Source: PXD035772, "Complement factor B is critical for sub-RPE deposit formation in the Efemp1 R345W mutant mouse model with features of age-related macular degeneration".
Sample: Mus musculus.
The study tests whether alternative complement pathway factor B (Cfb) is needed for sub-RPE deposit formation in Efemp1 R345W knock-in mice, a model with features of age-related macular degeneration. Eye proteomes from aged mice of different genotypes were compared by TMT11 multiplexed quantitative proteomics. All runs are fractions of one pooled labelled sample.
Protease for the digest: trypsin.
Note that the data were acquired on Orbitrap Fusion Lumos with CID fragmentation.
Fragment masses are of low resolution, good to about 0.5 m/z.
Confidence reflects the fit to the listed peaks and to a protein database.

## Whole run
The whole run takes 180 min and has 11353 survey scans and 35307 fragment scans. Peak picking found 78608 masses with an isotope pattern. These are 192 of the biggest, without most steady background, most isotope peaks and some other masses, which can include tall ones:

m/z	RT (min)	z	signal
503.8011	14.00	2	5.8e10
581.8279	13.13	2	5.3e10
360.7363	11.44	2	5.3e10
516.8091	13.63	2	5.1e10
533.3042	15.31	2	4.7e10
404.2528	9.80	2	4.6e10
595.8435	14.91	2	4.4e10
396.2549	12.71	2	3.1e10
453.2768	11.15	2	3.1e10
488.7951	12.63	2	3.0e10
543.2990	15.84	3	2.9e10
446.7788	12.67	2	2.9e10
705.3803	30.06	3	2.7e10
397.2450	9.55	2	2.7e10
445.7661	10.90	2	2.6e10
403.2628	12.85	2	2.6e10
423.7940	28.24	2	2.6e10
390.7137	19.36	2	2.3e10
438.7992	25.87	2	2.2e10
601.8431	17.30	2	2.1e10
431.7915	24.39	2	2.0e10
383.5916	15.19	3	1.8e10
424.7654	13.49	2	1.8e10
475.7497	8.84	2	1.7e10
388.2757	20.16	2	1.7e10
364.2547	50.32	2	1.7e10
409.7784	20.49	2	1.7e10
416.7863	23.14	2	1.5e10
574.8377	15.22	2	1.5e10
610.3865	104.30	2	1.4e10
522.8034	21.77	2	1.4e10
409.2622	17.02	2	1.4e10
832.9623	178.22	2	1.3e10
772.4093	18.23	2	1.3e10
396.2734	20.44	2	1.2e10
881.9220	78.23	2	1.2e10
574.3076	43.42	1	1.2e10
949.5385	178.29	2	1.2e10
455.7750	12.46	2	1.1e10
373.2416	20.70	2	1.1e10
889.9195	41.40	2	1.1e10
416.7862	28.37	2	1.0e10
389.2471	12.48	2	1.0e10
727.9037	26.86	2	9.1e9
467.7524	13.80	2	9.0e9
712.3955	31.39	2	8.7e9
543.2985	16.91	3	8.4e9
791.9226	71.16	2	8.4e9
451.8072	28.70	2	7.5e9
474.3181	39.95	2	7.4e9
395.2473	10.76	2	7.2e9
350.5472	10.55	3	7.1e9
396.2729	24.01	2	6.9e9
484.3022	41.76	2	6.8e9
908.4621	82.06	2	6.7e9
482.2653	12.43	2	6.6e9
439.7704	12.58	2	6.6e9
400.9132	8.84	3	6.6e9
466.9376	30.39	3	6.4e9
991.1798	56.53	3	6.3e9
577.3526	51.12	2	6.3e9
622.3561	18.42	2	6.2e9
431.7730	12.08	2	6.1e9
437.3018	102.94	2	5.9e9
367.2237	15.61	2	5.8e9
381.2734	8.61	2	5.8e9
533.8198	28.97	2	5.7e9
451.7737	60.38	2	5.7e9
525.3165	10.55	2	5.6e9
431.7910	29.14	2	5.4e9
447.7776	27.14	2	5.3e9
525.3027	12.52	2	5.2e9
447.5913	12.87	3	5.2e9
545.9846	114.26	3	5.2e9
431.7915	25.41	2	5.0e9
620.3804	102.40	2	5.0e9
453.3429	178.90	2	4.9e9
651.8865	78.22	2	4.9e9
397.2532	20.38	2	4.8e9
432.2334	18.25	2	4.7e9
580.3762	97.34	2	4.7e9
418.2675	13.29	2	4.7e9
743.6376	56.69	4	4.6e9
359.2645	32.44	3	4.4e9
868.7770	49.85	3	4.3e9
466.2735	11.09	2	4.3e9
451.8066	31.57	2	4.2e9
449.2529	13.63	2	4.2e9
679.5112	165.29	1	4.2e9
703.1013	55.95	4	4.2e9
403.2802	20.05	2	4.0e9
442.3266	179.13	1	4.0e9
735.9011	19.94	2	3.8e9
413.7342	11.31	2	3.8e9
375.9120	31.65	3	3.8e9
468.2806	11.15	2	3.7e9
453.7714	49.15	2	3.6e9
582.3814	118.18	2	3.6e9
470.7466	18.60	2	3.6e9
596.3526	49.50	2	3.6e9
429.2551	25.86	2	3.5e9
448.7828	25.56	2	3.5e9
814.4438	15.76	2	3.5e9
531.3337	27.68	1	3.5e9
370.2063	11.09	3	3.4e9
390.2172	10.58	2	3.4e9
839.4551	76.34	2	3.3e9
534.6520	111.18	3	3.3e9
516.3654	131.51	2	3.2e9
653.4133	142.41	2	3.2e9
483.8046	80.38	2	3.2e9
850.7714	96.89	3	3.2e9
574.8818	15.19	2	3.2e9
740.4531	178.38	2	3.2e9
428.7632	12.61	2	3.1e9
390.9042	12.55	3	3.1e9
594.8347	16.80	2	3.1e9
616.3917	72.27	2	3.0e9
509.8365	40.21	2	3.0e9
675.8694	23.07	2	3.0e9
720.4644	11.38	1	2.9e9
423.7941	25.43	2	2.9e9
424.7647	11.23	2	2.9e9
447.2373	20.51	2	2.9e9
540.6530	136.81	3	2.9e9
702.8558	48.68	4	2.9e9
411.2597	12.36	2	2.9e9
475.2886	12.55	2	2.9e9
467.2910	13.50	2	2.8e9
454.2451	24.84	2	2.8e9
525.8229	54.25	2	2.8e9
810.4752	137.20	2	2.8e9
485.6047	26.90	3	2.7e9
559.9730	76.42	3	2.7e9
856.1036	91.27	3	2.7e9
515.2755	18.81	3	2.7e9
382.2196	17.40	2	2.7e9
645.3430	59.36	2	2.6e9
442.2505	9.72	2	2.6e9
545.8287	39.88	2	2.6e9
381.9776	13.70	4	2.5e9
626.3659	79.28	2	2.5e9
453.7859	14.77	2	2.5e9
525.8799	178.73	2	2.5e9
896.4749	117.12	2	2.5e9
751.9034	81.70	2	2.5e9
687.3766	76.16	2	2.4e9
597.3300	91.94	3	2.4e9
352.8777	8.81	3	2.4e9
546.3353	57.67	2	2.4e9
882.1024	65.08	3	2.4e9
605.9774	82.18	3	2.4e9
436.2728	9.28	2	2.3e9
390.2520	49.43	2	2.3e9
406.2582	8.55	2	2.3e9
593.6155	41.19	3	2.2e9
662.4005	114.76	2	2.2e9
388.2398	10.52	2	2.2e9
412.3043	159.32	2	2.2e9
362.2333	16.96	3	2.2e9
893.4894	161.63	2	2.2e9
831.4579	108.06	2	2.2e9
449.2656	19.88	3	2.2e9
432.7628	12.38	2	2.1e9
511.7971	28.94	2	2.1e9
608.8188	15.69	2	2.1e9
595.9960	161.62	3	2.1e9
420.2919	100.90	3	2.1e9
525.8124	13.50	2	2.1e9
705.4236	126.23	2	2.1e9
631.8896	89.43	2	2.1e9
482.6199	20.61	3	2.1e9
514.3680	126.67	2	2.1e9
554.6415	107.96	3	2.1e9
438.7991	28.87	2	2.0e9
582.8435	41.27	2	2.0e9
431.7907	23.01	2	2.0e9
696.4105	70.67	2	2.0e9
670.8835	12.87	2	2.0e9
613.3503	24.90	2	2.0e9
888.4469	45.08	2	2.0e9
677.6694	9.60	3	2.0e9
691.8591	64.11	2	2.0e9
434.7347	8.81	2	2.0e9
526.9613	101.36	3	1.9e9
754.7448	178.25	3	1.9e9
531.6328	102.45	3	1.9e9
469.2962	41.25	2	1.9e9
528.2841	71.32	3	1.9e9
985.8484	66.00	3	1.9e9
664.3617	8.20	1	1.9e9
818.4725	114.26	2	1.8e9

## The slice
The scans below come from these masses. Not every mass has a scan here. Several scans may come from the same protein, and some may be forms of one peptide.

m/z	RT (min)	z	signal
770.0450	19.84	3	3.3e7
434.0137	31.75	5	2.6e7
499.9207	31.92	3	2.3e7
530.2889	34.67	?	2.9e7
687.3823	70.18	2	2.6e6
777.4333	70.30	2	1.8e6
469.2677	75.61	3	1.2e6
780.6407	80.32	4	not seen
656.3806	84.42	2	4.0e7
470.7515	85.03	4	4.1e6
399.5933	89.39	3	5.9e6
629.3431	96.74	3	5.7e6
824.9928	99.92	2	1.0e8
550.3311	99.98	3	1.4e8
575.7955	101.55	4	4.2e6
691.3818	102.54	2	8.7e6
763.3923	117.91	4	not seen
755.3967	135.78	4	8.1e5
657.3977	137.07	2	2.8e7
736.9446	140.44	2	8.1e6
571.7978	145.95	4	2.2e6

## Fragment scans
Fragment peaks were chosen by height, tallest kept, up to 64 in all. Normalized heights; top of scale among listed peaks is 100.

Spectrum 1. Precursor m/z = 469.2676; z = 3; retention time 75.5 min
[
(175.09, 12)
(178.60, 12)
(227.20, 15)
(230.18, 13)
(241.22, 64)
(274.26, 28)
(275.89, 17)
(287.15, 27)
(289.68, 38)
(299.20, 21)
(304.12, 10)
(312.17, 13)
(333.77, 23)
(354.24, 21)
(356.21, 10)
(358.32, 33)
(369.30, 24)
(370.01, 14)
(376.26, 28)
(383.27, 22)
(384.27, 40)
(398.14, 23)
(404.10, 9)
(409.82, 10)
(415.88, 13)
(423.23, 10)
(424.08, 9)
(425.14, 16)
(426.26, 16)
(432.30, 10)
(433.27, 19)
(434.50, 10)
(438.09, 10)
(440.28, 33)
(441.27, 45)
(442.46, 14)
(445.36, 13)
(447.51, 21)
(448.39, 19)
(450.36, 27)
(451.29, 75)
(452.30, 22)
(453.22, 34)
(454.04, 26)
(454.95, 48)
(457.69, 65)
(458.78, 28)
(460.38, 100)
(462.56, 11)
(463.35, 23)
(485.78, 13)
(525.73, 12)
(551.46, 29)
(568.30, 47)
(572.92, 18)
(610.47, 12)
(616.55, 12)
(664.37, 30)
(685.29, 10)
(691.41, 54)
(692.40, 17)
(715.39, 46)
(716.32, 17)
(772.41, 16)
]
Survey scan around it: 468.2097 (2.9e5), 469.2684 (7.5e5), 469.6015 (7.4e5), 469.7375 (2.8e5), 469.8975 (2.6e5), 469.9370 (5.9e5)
Fragment ions: 175.09 y1, 312.17 y2, 440.28 y3, 568.30 y4, 715.39 y5, 358.32 y5(2+), 287.15 b1, 384.27 b2, 691.41 b5, 616.55 b9(2+), 423.23 y3-NH3, 453.22 a3, 692.40 b5 isotope, 716.32 y5 isotope
Sequences that fit:
#1 [+229.1629]-GPPPLFQQHR (0.99)
Source protein: 5'-3' exoribonuclease 2 (Xrn2, Q9DBR1)

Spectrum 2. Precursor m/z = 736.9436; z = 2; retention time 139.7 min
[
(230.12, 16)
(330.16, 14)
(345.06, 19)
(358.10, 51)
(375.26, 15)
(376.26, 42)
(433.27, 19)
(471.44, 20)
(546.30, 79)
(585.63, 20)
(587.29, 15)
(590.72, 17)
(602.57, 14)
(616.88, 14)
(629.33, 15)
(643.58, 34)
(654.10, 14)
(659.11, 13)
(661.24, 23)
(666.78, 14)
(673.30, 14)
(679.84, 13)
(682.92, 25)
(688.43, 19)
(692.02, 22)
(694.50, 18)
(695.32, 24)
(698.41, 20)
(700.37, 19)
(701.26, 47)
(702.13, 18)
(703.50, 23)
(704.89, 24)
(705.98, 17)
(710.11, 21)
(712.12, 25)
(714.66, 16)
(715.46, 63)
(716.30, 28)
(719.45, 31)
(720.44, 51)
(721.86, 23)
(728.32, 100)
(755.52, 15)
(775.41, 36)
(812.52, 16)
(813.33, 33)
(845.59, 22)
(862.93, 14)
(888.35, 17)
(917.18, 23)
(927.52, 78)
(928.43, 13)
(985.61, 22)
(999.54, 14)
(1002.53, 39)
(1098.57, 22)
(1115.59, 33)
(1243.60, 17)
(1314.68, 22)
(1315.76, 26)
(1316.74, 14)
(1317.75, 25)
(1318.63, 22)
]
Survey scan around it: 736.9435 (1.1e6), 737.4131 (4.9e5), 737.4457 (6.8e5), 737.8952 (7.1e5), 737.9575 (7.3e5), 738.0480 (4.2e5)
Fragment ions: 376.26 y1, 433.27 y2, 546.30 y3, 661.24 y4, 775.41 y5, 888.35 y6, 1002.53 y7, 1115.59 y8, 358.10 b1, 698.41 b4, 812.52 b5, 927.52 b6, 1098.57 y8-NH3, 330.16 a1, 728.32 parent-H2O(2+), 928.43 b6 isotope
Sequences that fit:
#1 [+229.1629]-QINLNDLGK[+229.1629] (0.99)
Source protein: Prolyl-tRNA synthetase associated domain-containing protein 1 (Prorsd1, Q9D820)

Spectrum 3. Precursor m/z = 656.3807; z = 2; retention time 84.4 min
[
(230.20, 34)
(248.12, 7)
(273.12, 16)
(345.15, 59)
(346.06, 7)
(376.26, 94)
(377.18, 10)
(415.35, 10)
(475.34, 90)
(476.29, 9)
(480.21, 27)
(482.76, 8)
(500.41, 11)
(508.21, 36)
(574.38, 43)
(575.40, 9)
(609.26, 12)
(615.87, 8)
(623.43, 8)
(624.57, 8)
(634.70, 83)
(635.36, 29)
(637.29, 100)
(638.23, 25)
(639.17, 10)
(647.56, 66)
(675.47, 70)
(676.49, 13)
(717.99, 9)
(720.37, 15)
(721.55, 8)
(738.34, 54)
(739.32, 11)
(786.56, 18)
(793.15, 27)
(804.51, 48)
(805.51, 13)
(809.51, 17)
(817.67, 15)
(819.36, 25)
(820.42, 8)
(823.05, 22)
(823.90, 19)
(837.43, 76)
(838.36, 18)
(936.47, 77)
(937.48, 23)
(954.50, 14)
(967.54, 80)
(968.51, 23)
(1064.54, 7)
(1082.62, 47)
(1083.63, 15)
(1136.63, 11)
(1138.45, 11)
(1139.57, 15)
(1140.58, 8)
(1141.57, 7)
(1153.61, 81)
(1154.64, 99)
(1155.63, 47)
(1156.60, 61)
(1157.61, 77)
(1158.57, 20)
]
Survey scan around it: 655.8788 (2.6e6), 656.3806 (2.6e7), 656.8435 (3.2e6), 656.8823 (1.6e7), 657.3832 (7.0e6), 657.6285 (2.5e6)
Fragment ions: 376.26 y1, 475.34 y2, 574.38 y3, 675.47 y4, 804.51 y5, 967.54 y6, 345.15 b1, 508.21 b2, 637.29 b3, 738.34 b4, 837.43 b5, 936.47 b6, 720.37 b4-H2O, 819.36 b5-H2O, 480.21 a2, 609.26 a3, 647.56 parent-H2O(2+), 377.18 y1 isotope, 476.29 y2 isotope, 575.40 y3 isotope, 638.23 b3 isotope, 676.49 y4 isotope, 721.55 b4-H2O isotope, 739.32 b4 isotope, 805.51 y5 isotope, 838.36 b5 isotope, 937.48 b6 isotope, 968.51 y6 isotope
Sequences that fit:
#1 [+229.1629]-DYETVVK[+229.1629] (0.99)
Source protein: Serine/threonine-protein phosphatase 5 (Ppp5c, Q60676)

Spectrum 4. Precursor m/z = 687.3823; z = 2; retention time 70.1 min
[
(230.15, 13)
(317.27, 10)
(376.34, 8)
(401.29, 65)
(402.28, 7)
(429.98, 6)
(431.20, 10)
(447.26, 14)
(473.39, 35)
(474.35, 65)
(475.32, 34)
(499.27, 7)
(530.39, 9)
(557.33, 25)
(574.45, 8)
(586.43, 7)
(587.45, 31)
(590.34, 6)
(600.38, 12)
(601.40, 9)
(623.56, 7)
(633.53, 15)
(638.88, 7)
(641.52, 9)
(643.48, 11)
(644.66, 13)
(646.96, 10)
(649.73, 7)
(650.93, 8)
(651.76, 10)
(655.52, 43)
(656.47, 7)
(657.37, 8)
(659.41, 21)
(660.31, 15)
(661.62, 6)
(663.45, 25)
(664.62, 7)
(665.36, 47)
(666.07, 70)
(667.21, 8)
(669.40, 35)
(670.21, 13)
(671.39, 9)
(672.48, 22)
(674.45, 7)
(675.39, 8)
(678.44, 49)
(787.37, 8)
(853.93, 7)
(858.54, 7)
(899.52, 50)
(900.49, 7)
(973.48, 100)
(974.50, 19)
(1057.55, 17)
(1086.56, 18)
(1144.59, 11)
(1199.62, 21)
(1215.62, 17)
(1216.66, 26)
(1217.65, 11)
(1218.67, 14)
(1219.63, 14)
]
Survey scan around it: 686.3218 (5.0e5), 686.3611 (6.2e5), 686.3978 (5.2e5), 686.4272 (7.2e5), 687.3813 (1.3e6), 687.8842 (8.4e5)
Fragment ions: 401.29 y3, 587.45 y5, 899.52 y8, 1057.55 y10, 317.27 b1, 659.41 b5, 787.37 b6, 858.54 b7, 973.48 b8, 1086.56 b9, 1199.62 b10, 499.27 y4-NH3, 447.26 a3, 678.44 parent-H2O(2+), 402.28 y3 isotope, 900.49 y8 isotope, 974.50 b8 isotope
Sequences that fit:
#1 [+229.1629]-SGTPSQADILR (0.99)
Source protein: DNA-dependent protein kinase catalytic subunit (Prkdc, P97313)

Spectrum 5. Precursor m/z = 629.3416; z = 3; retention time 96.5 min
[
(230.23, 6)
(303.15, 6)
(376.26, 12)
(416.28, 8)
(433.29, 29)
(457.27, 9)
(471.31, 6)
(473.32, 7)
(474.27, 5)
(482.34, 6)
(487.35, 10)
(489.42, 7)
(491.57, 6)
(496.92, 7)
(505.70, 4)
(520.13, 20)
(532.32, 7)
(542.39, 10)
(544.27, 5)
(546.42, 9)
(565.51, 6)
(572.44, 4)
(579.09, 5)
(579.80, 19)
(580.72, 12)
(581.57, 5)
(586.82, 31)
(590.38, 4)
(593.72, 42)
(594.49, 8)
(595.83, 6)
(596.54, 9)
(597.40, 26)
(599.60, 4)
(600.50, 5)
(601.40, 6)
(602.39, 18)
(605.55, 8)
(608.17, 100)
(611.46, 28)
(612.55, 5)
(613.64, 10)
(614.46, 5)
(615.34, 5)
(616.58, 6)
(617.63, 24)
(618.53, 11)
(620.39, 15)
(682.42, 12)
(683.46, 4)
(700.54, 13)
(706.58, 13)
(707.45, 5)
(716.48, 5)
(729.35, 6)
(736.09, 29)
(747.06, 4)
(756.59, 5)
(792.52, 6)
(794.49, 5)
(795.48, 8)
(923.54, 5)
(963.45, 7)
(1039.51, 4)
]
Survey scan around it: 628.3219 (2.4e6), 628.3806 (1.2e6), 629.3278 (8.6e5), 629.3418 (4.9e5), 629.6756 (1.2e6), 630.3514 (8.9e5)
Fragment ions: 303.15 y2, 416.28 y3, 487.35 y4, 615.34 y5, 729.35 y6, 963.45 y8, 482.34 y8(2+), 546.42 y9(2+), 457.27 b2, 682.42 b5, 795.48 b6, 923.54 b7, 579.80 b9(2+), 700.54 b11(2+), 736.09 b12(2+), 792.52 b13(2+), 593.72 y10-H2O(2+), 706.58 y13-H2O(2+), 597.40 y5-H2O or a4, 683.46 b5 isotope
Sequences that fit:
#1 [+229.1629]-NIPAGLQSM[+15.9949]NQALQR (0.99)
Source protein: Rab-like protein 6 (Rabl6, Q5U3K5)

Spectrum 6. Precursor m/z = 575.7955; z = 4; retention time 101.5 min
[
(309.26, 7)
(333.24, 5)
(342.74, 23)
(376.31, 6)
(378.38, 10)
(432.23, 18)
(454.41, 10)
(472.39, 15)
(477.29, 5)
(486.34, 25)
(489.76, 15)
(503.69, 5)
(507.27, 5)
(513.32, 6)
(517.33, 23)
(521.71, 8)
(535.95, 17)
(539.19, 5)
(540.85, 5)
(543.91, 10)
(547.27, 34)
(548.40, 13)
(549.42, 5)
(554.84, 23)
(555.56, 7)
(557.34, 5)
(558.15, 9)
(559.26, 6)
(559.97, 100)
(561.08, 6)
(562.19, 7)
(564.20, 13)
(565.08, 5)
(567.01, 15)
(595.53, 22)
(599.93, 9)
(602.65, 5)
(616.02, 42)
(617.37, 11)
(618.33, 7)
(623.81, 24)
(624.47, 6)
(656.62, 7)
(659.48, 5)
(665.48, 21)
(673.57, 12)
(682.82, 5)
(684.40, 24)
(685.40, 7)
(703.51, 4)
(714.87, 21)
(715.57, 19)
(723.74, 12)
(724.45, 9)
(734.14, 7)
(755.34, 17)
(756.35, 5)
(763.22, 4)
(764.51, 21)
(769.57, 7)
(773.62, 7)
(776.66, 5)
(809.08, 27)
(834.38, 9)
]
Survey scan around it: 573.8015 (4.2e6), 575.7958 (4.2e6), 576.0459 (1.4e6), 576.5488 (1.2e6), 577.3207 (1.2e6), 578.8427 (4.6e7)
Fragment ions: 333.24 y3, 432.23 y4, 547.27 y5, 684.40 y6, 342.74 y6(2+), 755.34 y7, 378.38 y7(2+), 616.02 y12(2+), 665.48 y13(2+), 769.57 y15(2+), 517.33 b3, 834.38 b6, 486.34 b7(2+), 535.95 b8(2+), 599.93 b10(2+), 673.57 b11(2+), 809.08 b14(2+), 714.87 b12-H2O(2+), 764.51 b13-H2O(2+), 548.40 y5 isotope, 685.40 y6 isotope, 756.35 y7 isotope
Sequences that fit:
#1 [+229.1629]-ATDVM[+15.9949]AHVAGFTVAHDVSAR (0.99)
Source protein: Oxaloacetate tautomerase Fahd2a, mitochondrial (Fahd2a, Q3TC72)

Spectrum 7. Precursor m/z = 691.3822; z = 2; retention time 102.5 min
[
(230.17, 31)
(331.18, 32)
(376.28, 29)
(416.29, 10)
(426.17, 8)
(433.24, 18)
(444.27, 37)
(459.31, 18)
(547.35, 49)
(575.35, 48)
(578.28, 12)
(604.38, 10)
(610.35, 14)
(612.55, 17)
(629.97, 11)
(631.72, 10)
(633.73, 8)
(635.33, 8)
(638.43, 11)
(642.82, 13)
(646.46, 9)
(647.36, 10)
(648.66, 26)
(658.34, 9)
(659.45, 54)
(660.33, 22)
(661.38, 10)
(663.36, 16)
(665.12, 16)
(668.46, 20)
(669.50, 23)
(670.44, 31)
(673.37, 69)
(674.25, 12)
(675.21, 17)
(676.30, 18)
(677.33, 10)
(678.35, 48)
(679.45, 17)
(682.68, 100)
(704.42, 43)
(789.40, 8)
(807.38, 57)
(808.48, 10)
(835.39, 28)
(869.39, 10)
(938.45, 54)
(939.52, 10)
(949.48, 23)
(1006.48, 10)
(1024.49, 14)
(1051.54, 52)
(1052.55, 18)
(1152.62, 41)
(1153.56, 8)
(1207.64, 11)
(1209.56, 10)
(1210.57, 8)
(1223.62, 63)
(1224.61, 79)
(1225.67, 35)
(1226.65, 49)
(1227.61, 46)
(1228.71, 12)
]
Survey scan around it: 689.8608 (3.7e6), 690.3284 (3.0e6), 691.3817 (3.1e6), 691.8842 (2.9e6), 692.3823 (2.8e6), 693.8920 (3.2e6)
Fragment ions: 376.28 y1, 433.24 y2, 678.35 y4, 807.38 y5, 938.45 y6, 1051.54 y7, 331.18 b1, 444.27 b2, 575.35 b3, 704.42 b4, 835.39 b5, 949.48 b6, 1006.48 b7, 789.40 y5-H2O, 426.17 b2-H2O, 416.29 a2 or y2-NH3, 547.35 y3 or a3, 682.68 parent-H2O(2+), 679.45 y4 isotope, 808.48 y5 isotope, 939.52 y6 isotope, 1052.55 y7 isotope
Sequences that fit:
#1 [+229.1629]-TLMEMNGK[+229.1629] (0.99)
Source protein: Serine/threonine-protein phosphatase 2A 56 kDa regulatory subunit alpha isoform (Ppp2r5a, Q6PD03)

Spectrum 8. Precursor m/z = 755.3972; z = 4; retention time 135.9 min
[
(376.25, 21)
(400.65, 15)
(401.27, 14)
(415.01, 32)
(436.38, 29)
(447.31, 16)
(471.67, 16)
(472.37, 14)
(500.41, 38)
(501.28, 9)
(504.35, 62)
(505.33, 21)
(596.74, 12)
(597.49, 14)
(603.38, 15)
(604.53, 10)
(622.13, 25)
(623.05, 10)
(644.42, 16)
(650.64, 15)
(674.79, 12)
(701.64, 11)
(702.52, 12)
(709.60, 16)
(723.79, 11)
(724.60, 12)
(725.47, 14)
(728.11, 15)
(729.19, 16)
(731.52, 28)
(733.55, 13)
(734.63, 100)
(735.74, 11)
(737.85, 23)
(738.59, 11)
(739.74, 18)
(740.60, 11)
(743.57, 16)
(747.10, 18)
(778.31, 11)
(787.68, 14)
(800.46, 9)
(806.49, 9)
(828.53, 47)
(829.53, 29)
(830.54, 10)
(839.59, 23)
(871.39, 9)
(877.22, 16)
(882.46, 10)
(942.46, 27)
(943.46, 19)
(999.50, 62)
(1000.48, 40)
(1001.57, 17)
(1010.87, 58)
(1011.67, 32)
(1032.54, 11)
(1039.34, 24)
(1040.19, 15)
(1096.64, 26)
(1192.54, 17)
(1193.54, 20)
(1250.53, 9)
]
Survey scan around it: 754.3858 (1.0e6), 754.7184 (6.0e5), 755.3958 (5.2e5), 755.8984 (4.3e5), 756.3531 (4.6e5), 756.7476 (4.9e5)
Fragment ions: 376.25 y1, 447.31 y2, 504.35 y3, 603.38 y4, 731.52 y6, 828.53 y7, 415.01 y7(2+), 1032.54 y9, 877.22 y17(2+), 1010.87 y20(2+), 1039.34 y21(2+), 401.27 b2, 644.42 b5, 800.46 b7, 871.39 b8, 942.46 b9, 999.50 b10, 500.41 b10(2+), 505.33 y3 isotope, 829.53 y7 isotope, 943.46 b9 isotope, 1000.48 b10 isotope
Sequences that fit:
#1 [+229.1629]-GNDGAVGAAGPP[+15.9949]GPTGPTGPP[+15.9949]GFPGAVGAK[+229.1629] (0.35)
#2 [+229.1629]-GNDGAVGAAGPPGPTGP[+15.9949]TGPP[+15.9949]GFPGAVGAK[+229.1629] (0.15)
#3 [+229.1629]-GNDGAVGAAGPPGP[+15.9949]TGPTGPP[+15.9949]GFPGAVGAK[+229.1629] (0.10)
Localization is not certain.
Source protein: Collagen alpha-1(I) chain (Col1a1, P11087), if the peptide is right

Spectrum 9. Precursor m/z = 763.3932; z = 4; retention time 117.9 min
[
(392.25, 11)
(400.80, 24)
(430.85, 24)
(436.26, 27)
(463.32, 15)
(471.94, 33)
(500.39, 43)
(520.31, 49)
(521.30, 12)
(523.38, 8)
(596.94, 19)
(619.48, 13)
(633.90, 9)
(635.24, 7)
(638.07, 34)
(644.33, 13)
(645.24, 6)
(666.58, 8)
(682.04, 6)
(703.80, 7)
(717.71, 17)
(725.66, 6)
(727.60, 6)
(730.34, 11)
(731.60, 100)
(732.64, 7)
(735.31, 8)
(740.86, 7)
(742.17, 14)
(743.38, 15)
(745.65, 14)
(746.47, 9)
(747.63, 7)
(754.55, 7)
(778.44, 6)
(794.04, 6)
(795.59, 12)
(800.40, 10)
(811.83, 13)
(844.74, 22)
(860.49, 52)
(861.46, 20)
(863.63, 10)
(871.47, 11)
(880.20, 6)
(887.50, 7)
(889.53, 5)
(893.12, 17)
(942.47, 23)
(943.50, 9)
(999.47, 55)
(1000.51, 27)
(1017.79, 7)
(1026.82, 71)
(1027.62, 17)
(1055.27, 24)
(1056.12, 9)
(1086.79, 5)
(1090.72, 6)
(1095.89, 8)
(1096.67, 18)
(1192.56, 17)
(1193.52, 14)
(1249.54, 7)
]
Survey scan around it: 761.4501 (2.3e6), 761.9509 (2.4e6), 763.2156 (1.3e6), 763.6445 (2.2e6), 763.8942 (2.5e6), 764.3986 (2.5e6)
Fragment ions: -
Sequences that fit: none found

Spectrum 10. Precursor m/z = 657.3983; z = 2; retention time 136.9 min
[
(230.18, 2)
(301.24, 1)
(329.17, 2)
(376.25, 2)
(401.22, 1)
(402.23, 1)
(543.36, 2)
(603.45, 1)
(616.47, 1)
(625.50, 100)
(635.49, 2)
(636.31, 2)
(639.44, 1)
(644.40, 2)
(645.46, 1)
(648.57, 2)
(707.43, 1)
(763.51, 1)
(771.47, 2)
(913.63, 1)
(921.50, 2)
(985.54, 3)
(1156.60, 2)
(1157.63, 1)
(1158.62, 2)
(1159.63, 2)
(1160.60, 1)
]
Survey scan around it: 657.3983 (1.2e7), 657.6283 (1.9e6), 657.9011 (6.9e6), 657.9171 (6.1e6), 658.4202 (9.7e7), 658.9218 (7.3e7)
Fragment ions: 376.25 y1, 985.54 y6, 644.40 b4, 648.57 parent-H2O(2+)
Sequences that fit:
#1 [+229.1629]-VTITFM[+15.9949]K[+229.1629] (0.90)
Source protein: Serine/threonine-protein phosphatase 5 (Ppp5c, Q60676)

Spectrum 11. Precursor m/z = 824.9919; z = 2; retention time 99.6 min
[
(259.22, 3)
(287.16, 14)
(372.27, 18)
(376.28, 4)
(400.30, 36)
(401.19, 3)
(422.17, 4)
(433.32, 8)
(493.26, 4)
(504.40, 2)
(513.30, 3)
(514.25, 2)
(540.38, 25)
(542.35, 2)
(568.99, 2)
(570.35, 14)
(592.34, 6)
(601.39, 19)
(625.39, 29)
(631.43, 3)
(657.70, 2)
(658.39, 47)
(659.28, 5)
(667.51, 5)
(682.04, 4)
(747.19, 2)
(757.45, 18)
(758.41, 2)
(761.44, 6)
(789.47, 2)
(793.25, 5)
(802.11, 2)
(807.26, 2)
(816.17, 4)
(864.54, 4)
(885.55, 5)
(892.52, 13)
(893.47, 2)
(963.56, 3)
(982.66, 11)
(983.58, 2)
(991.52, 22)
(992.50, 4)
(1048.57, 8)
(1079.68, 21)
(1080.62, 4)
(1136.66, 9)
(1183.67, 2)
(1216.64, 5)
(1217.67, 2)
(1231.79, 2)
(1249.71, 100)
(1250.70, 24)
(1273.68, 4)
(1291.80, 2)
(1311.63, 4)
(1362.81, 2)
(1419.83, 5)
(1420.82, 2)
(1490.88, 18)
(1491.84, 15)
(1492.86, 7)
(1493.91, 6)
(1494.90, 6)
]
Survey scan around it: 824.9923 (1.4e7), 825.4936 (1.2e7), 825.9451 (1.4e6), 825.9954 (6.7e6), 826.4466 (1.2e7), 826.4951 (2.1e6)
Fragment ions: 376.28 y1, 433.32 y2, 504.40 y3, 601.39 y4, 658.39 y5, 757.45 y6, 885.55 y8, 982.66 y9, 1079.68 y10, 540.38 y10(2+), 1136.66 y11, 568.99 y11(2+), 1249.71 y12, 625.39 y12(2+), 1362.81 y13, 682.04 y13(2+), 287.16 b1, 400.30 b2, 513.30 b3, 570.35 b4, 667.51 b5, 892.52 b8, 991.52 b9, 1048.57 b10, 1216.64 b12, 1273.68 b13, 259.22 a1, 372.27 a2, 542.35 a4, 864.54 a8, 963.56 a9, 816.17 parent-H2O(2+), 401.19 b2 isotope, 659.28 y5 isotope, 758.41 y6 isotope, 893.47 b8 isotope, 983.58 y9 isotope, 992.50 b9 isotope, 1080.62 y10 isotope, 1217.67 b12 isotope, 1250.70 y12 isotope
Sequences that fit:
#1 [+229.1629]-GLP[+15.9949]GPPGAVGPAGK[+229.1629] (0.90)
Source protein: Collagen alpha-1(I) chain (Col1a1, P11087)

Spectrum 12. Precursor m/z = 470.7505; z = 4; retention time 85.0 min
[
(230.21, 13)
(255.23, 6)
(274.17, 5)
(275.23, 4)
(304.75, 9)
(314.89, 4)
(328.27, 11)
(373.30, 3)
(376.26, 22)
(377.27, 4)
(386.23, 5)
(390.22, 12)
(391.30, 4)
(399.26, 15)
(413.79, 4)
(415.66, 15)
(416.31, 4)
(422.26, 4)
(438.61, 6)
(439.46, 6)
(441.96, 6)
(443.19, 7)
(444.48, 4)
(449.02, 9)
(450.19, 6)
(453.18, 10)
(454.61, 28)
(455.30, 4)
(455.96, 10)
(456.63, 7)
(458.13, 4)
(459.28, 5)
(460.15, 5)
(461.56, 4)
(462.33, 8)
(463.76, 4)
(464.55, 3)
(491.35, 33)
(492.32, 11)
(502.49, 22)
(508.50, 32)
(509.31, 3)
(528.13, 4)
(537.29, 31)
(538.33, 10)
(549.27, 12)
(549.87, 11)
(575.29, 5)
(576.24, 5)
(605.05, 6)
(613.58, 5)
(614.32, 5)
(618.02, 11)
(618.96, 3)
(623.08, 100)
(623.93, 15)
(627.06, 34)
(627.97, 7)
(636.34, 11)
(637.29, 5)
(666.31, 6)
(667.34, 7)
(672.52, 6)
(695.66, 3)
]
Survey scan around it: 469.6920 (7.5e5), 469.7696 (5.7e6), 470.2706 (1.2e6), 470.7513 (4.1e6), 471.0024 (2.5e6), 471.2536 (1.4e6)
Fragment ions: 376.26 y1, 491.35 y2, 413.79 y5(2+), 328.27 y6(3+), 549.27 y7(2+), 623.08 y8(2+), 415.66 y8(3+), 390.22 b1, 537.29 b2, 636.34 b3, 627.06 b8(2+), 502.49 b10(3+), 618.02 b8-H2O(2+), 377.27 y1 isotope, 391.30 b1 isotope, 492.32 y2 isotope, 538.33 b2 isotope, 637.29 b3 isotope
Sequences that fit:
#1 [+229.1629]-C[+57.0215]FVFDRPTHDK[+229.1629] (0.99)
Source protein: Guanylate-binding protein 6 (Gbp6, A0A0G2JDV3)

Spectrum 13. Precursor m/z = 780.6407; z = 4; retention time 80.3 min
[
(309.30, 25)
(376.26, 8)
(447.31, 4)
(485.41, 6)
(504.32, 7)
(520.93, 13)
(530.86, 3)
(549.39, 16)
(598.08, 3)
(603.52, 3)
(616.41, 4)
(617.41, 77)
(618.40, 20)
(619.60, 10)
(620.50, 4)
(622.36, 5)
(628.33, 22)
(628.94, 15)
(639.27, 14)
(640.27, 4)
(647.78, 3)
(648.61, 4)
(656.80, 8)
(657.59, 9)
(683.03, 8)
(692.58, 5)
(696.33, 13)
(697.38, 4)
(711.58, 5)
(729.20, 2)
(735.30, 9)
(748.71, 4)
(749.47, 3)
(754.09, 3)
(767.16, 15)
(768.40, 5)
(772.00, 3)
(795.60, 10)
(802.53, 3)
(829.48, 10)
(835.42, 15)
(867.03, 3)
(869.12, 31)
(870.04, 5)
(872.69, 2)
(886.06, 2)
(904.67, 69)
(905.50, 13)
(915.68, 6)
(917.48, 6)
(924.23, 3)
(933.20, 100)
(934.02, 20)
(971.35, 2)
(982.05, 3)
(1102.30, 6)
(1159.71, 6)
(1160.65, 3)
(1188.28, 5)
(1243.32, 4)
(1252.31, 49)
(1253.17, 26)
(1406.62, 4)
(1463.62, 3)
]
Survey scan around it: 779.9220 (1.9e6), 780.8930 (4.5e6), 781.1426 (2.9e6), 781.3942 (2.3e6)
Fragment ions: 376.26 y1, 447.31 y2, 504.32 y3, 617.41 y4, 309.30 y4(2+), 802.53 y6, 917.48 y7, 628.33 y11(2+), 656.80 y12(2+), 692.58 y13(2+), 485.41 b8(2+), 520.93 b9(2+), 549.39 b10(2+), 683.03 b13(2+), 767.16 b15(2+), 795.60 b16(2+), 869.12 b17(2+), 904.67 b18(2+), 933.20 b19(2+), 1102.30 b23(2+), 1159.71 b24(2+), 1188.28 b25(2+), 1252.31 b26(2+), 618.40 y4 isotope
Sequences that fit:
#1 [+229.1629]-GAPGDRGEAGPP[+15.9949]GPAGFAGPP[+15.9949]GADGQP[+15.9949]GAK[+229.1629] (0.65)
Source protein: Collagen alpha-1(I) chain (Col1a1, P11087), if the peptide is right

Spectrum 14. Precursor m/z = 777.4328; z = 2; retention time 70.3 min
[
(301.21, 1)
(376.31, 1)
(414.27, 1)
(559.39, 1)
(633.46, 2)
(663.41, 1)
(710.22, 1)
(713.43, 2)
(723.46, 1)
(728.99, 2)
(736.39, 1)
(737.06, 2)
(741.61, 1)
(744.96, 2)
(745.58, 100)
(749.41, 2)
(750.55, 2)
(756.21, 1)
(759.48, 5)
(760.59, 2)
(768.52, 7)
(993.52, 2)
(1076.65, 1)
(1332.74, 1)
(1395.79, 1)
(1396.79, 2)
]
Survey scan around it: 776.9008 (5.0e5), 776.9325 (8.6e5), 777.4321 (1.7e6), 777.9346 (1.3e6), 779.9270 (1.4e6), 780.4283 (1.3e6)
Fragment ions: 376.31 y1, 663.41 y4, 749.41 a5, 768.52 parent-H2O(2+)
Sequences that fit:
#1 [+229.1629]-ALM[+15.9949]SENSSLK[+229.1629] (0.90)
Source protein: Uveal autoantigen with coiled-coil domains and ankyrin repeats (Uaca, Q8CGB3)

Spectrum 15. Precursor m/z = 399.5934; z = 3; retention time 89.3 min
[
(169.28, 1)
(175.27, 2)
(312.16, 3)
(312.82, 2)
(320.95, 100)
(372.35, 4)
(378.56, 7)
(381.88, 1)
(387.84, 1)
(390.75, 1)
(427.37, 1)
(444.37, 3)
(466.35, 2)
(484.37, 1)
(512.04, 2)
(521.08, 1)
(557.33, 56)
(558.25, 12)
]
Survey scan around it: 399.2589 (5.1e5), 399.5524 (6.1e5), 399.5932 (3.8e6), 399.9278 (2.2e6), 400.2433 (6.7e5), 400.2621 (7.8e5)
Fragment ions: 175.27 y1, 444.37 y3, 320.95 y5(2+), 378.56 y6(2+), 557.33 b3, 512.04 b7(2+), 558.25 b3 isotope
Sequences that fit:
#1 [+229.1629]-LVDPVLRR (0.99)
Source protein: Solute carrier family 15 member 4 (Slc15a4, Q91W98)

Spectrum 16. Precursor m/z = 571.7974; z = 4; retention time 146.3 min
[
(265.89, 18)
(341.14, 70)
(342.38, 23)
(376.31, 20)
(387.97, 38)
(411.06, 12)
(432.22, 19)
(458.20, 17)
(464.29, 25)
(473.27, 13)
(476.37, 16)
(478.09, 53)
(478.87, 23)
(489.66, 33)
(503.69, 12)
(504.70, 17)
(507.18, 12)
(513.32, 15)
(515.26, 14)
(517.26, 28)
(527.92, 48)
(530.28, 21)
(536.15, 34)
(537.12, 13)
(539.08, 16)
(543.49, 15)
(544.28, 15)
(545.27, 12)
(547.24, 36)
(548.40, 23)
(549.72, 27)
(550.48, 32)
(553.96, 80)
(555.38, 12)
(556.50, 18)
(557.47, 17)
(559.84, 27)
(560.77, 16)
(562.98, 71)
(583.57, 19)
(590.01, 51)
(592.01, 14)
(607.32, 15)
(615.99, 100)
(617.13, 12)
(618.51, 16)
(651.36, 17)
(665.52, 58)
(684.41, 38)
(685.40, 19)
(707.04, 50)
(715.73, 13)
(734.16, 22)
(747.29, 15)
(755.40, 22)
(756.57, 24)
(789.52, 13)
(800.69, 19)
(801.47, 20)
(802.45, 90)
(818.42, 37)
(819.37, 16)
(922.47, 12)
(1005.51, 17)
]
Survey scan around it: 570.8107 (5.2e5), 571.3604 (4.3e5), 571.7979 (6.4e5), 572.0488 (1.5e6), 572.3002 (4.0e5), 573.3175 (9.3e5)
Compared with scan 6, this peptide measures about 15.99 Da lighter. The peaks in common include scan 6's b3, y4, y5, y6, y7 and y12(2+). Shifted by that mass, divided by the ion's charge: that scan's b6 to 818.42, b8(2+) to 527.92, b10(2+) to 592.01.
Fragment ions: 432.22 y4, 547.24 y5, 684.41 y6, 755.40 y7, 615.99 y12(2+), 734.16 y14(2+), 489.66 y14(3+), 590.01 y17(3+), 517.26 b3, 747.29 b5, 818.42 b6, 527.92 b8(2+), 592.01 b10(2+), 530.28 y5-NH3, 707.04 b12-H2O(2+), 756.57 b13-H2O(2+), 665.52 y13(2+) or b11(2+), 685.40 y6 isotope, 819.37 b6 isotope
Sequences that fit:
#1 [+229.1629]-ATDVMAHVAGFTVAHDVSAR (0.99)
Source protein: Oxaloacetate tautomerase Fahd2a, mitochondrial (Fahd2a, Q3TC72)

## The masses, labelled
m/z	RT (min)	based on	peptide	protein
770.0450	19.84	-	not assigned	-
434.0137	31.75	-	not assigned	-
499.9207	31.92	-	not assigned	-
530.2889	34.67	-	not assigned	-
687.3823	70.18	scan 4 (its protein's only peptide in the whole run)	[+229.1629]-SGTPSQADILR	Prkdc (rests on one peptide)
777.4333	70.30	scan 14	[+229.1629]-ALM[+15.9949]SENSSLK[+229.1629]	Uaca
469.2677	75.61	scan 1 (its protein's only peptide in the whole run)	[+229.1629]-GPPPLFQQHR	Xrn2 (rests on one peptide)
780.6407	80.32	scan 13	[+229.1629]-GAPGDRGEAGPP[+15.9949]GPAGFAGPP[+15.9949]GADGQP[+15.9949]GAK[+229.1629] (uncertain)	Col1a1, if the peptide is right
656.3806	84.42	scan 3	[+229.1629]-DYETVVK[+229.1629]	Ppp5c
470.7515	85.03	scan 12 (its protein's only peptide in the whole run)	[+229.1629]-C[+57.0215]FVFDRPTHDK[+229.1629]	Gbp6 (rests on one peptide)
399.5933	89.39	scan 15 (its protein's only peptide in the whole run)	[+229.1629]-LVDPVLRR	Slc15a4 (rests on one peptide)
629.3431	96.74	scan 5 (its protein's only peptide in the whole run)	[+229.1629]-NIPAGLQSM[+15.9949]NQALQR	Rabl6 (rests on one peptide)
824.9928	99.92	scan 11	[+229.1629]-GLP[+15.9949]GPPGAVGPAGK[+229.1629]	Col1a1
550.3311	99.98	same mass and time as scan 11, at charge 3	[+229.1629]-GLP[+15.9949]GPPGAVGPAGK[+229.1629]	Col1a1
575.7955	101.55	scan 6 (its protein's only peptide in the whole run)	[+229.1629]-ATDVM[+15.9949]AHVAGFTVAHDVSAR	Fahd2a (rests on one peptide)
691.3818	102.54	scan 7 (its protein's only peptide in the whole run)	[+229.1629]-TLMEMNGK[+229.1629]	Ppp2r5a (rests on one peptide)
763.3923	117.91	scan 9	not assigned	-
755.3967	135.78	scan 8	[+229.1629]-GNDGAVGAAGPP[+15.9949]GPTGPTGPP[+15.9949]GFPGAVGAK[+229.1629] (only a guess)	Col1a1, if the peptide is right
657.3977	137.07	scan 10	[+229.1629]-VTITFM[+15.9949]K[+229.1629]	Ppp5c
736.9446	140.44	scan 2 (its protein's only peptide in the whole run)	[+229.1629]-QINLNDLGK[+229.1629]	Prorsd1 (rests on one peptide)
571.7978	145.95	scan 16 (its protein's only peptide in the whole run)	[+229.1629]-ATDVMAHVAGFTVAHDVSAR	Fahd2a (rests on one peptide)

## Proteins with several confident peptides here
- Scans 3 and 10: 2 peptides of Serine/threonine-protein phosphatase 5 (Ppp5c, Q60676). These scans cover residues 118-124 and 186-192 of its 499 residues.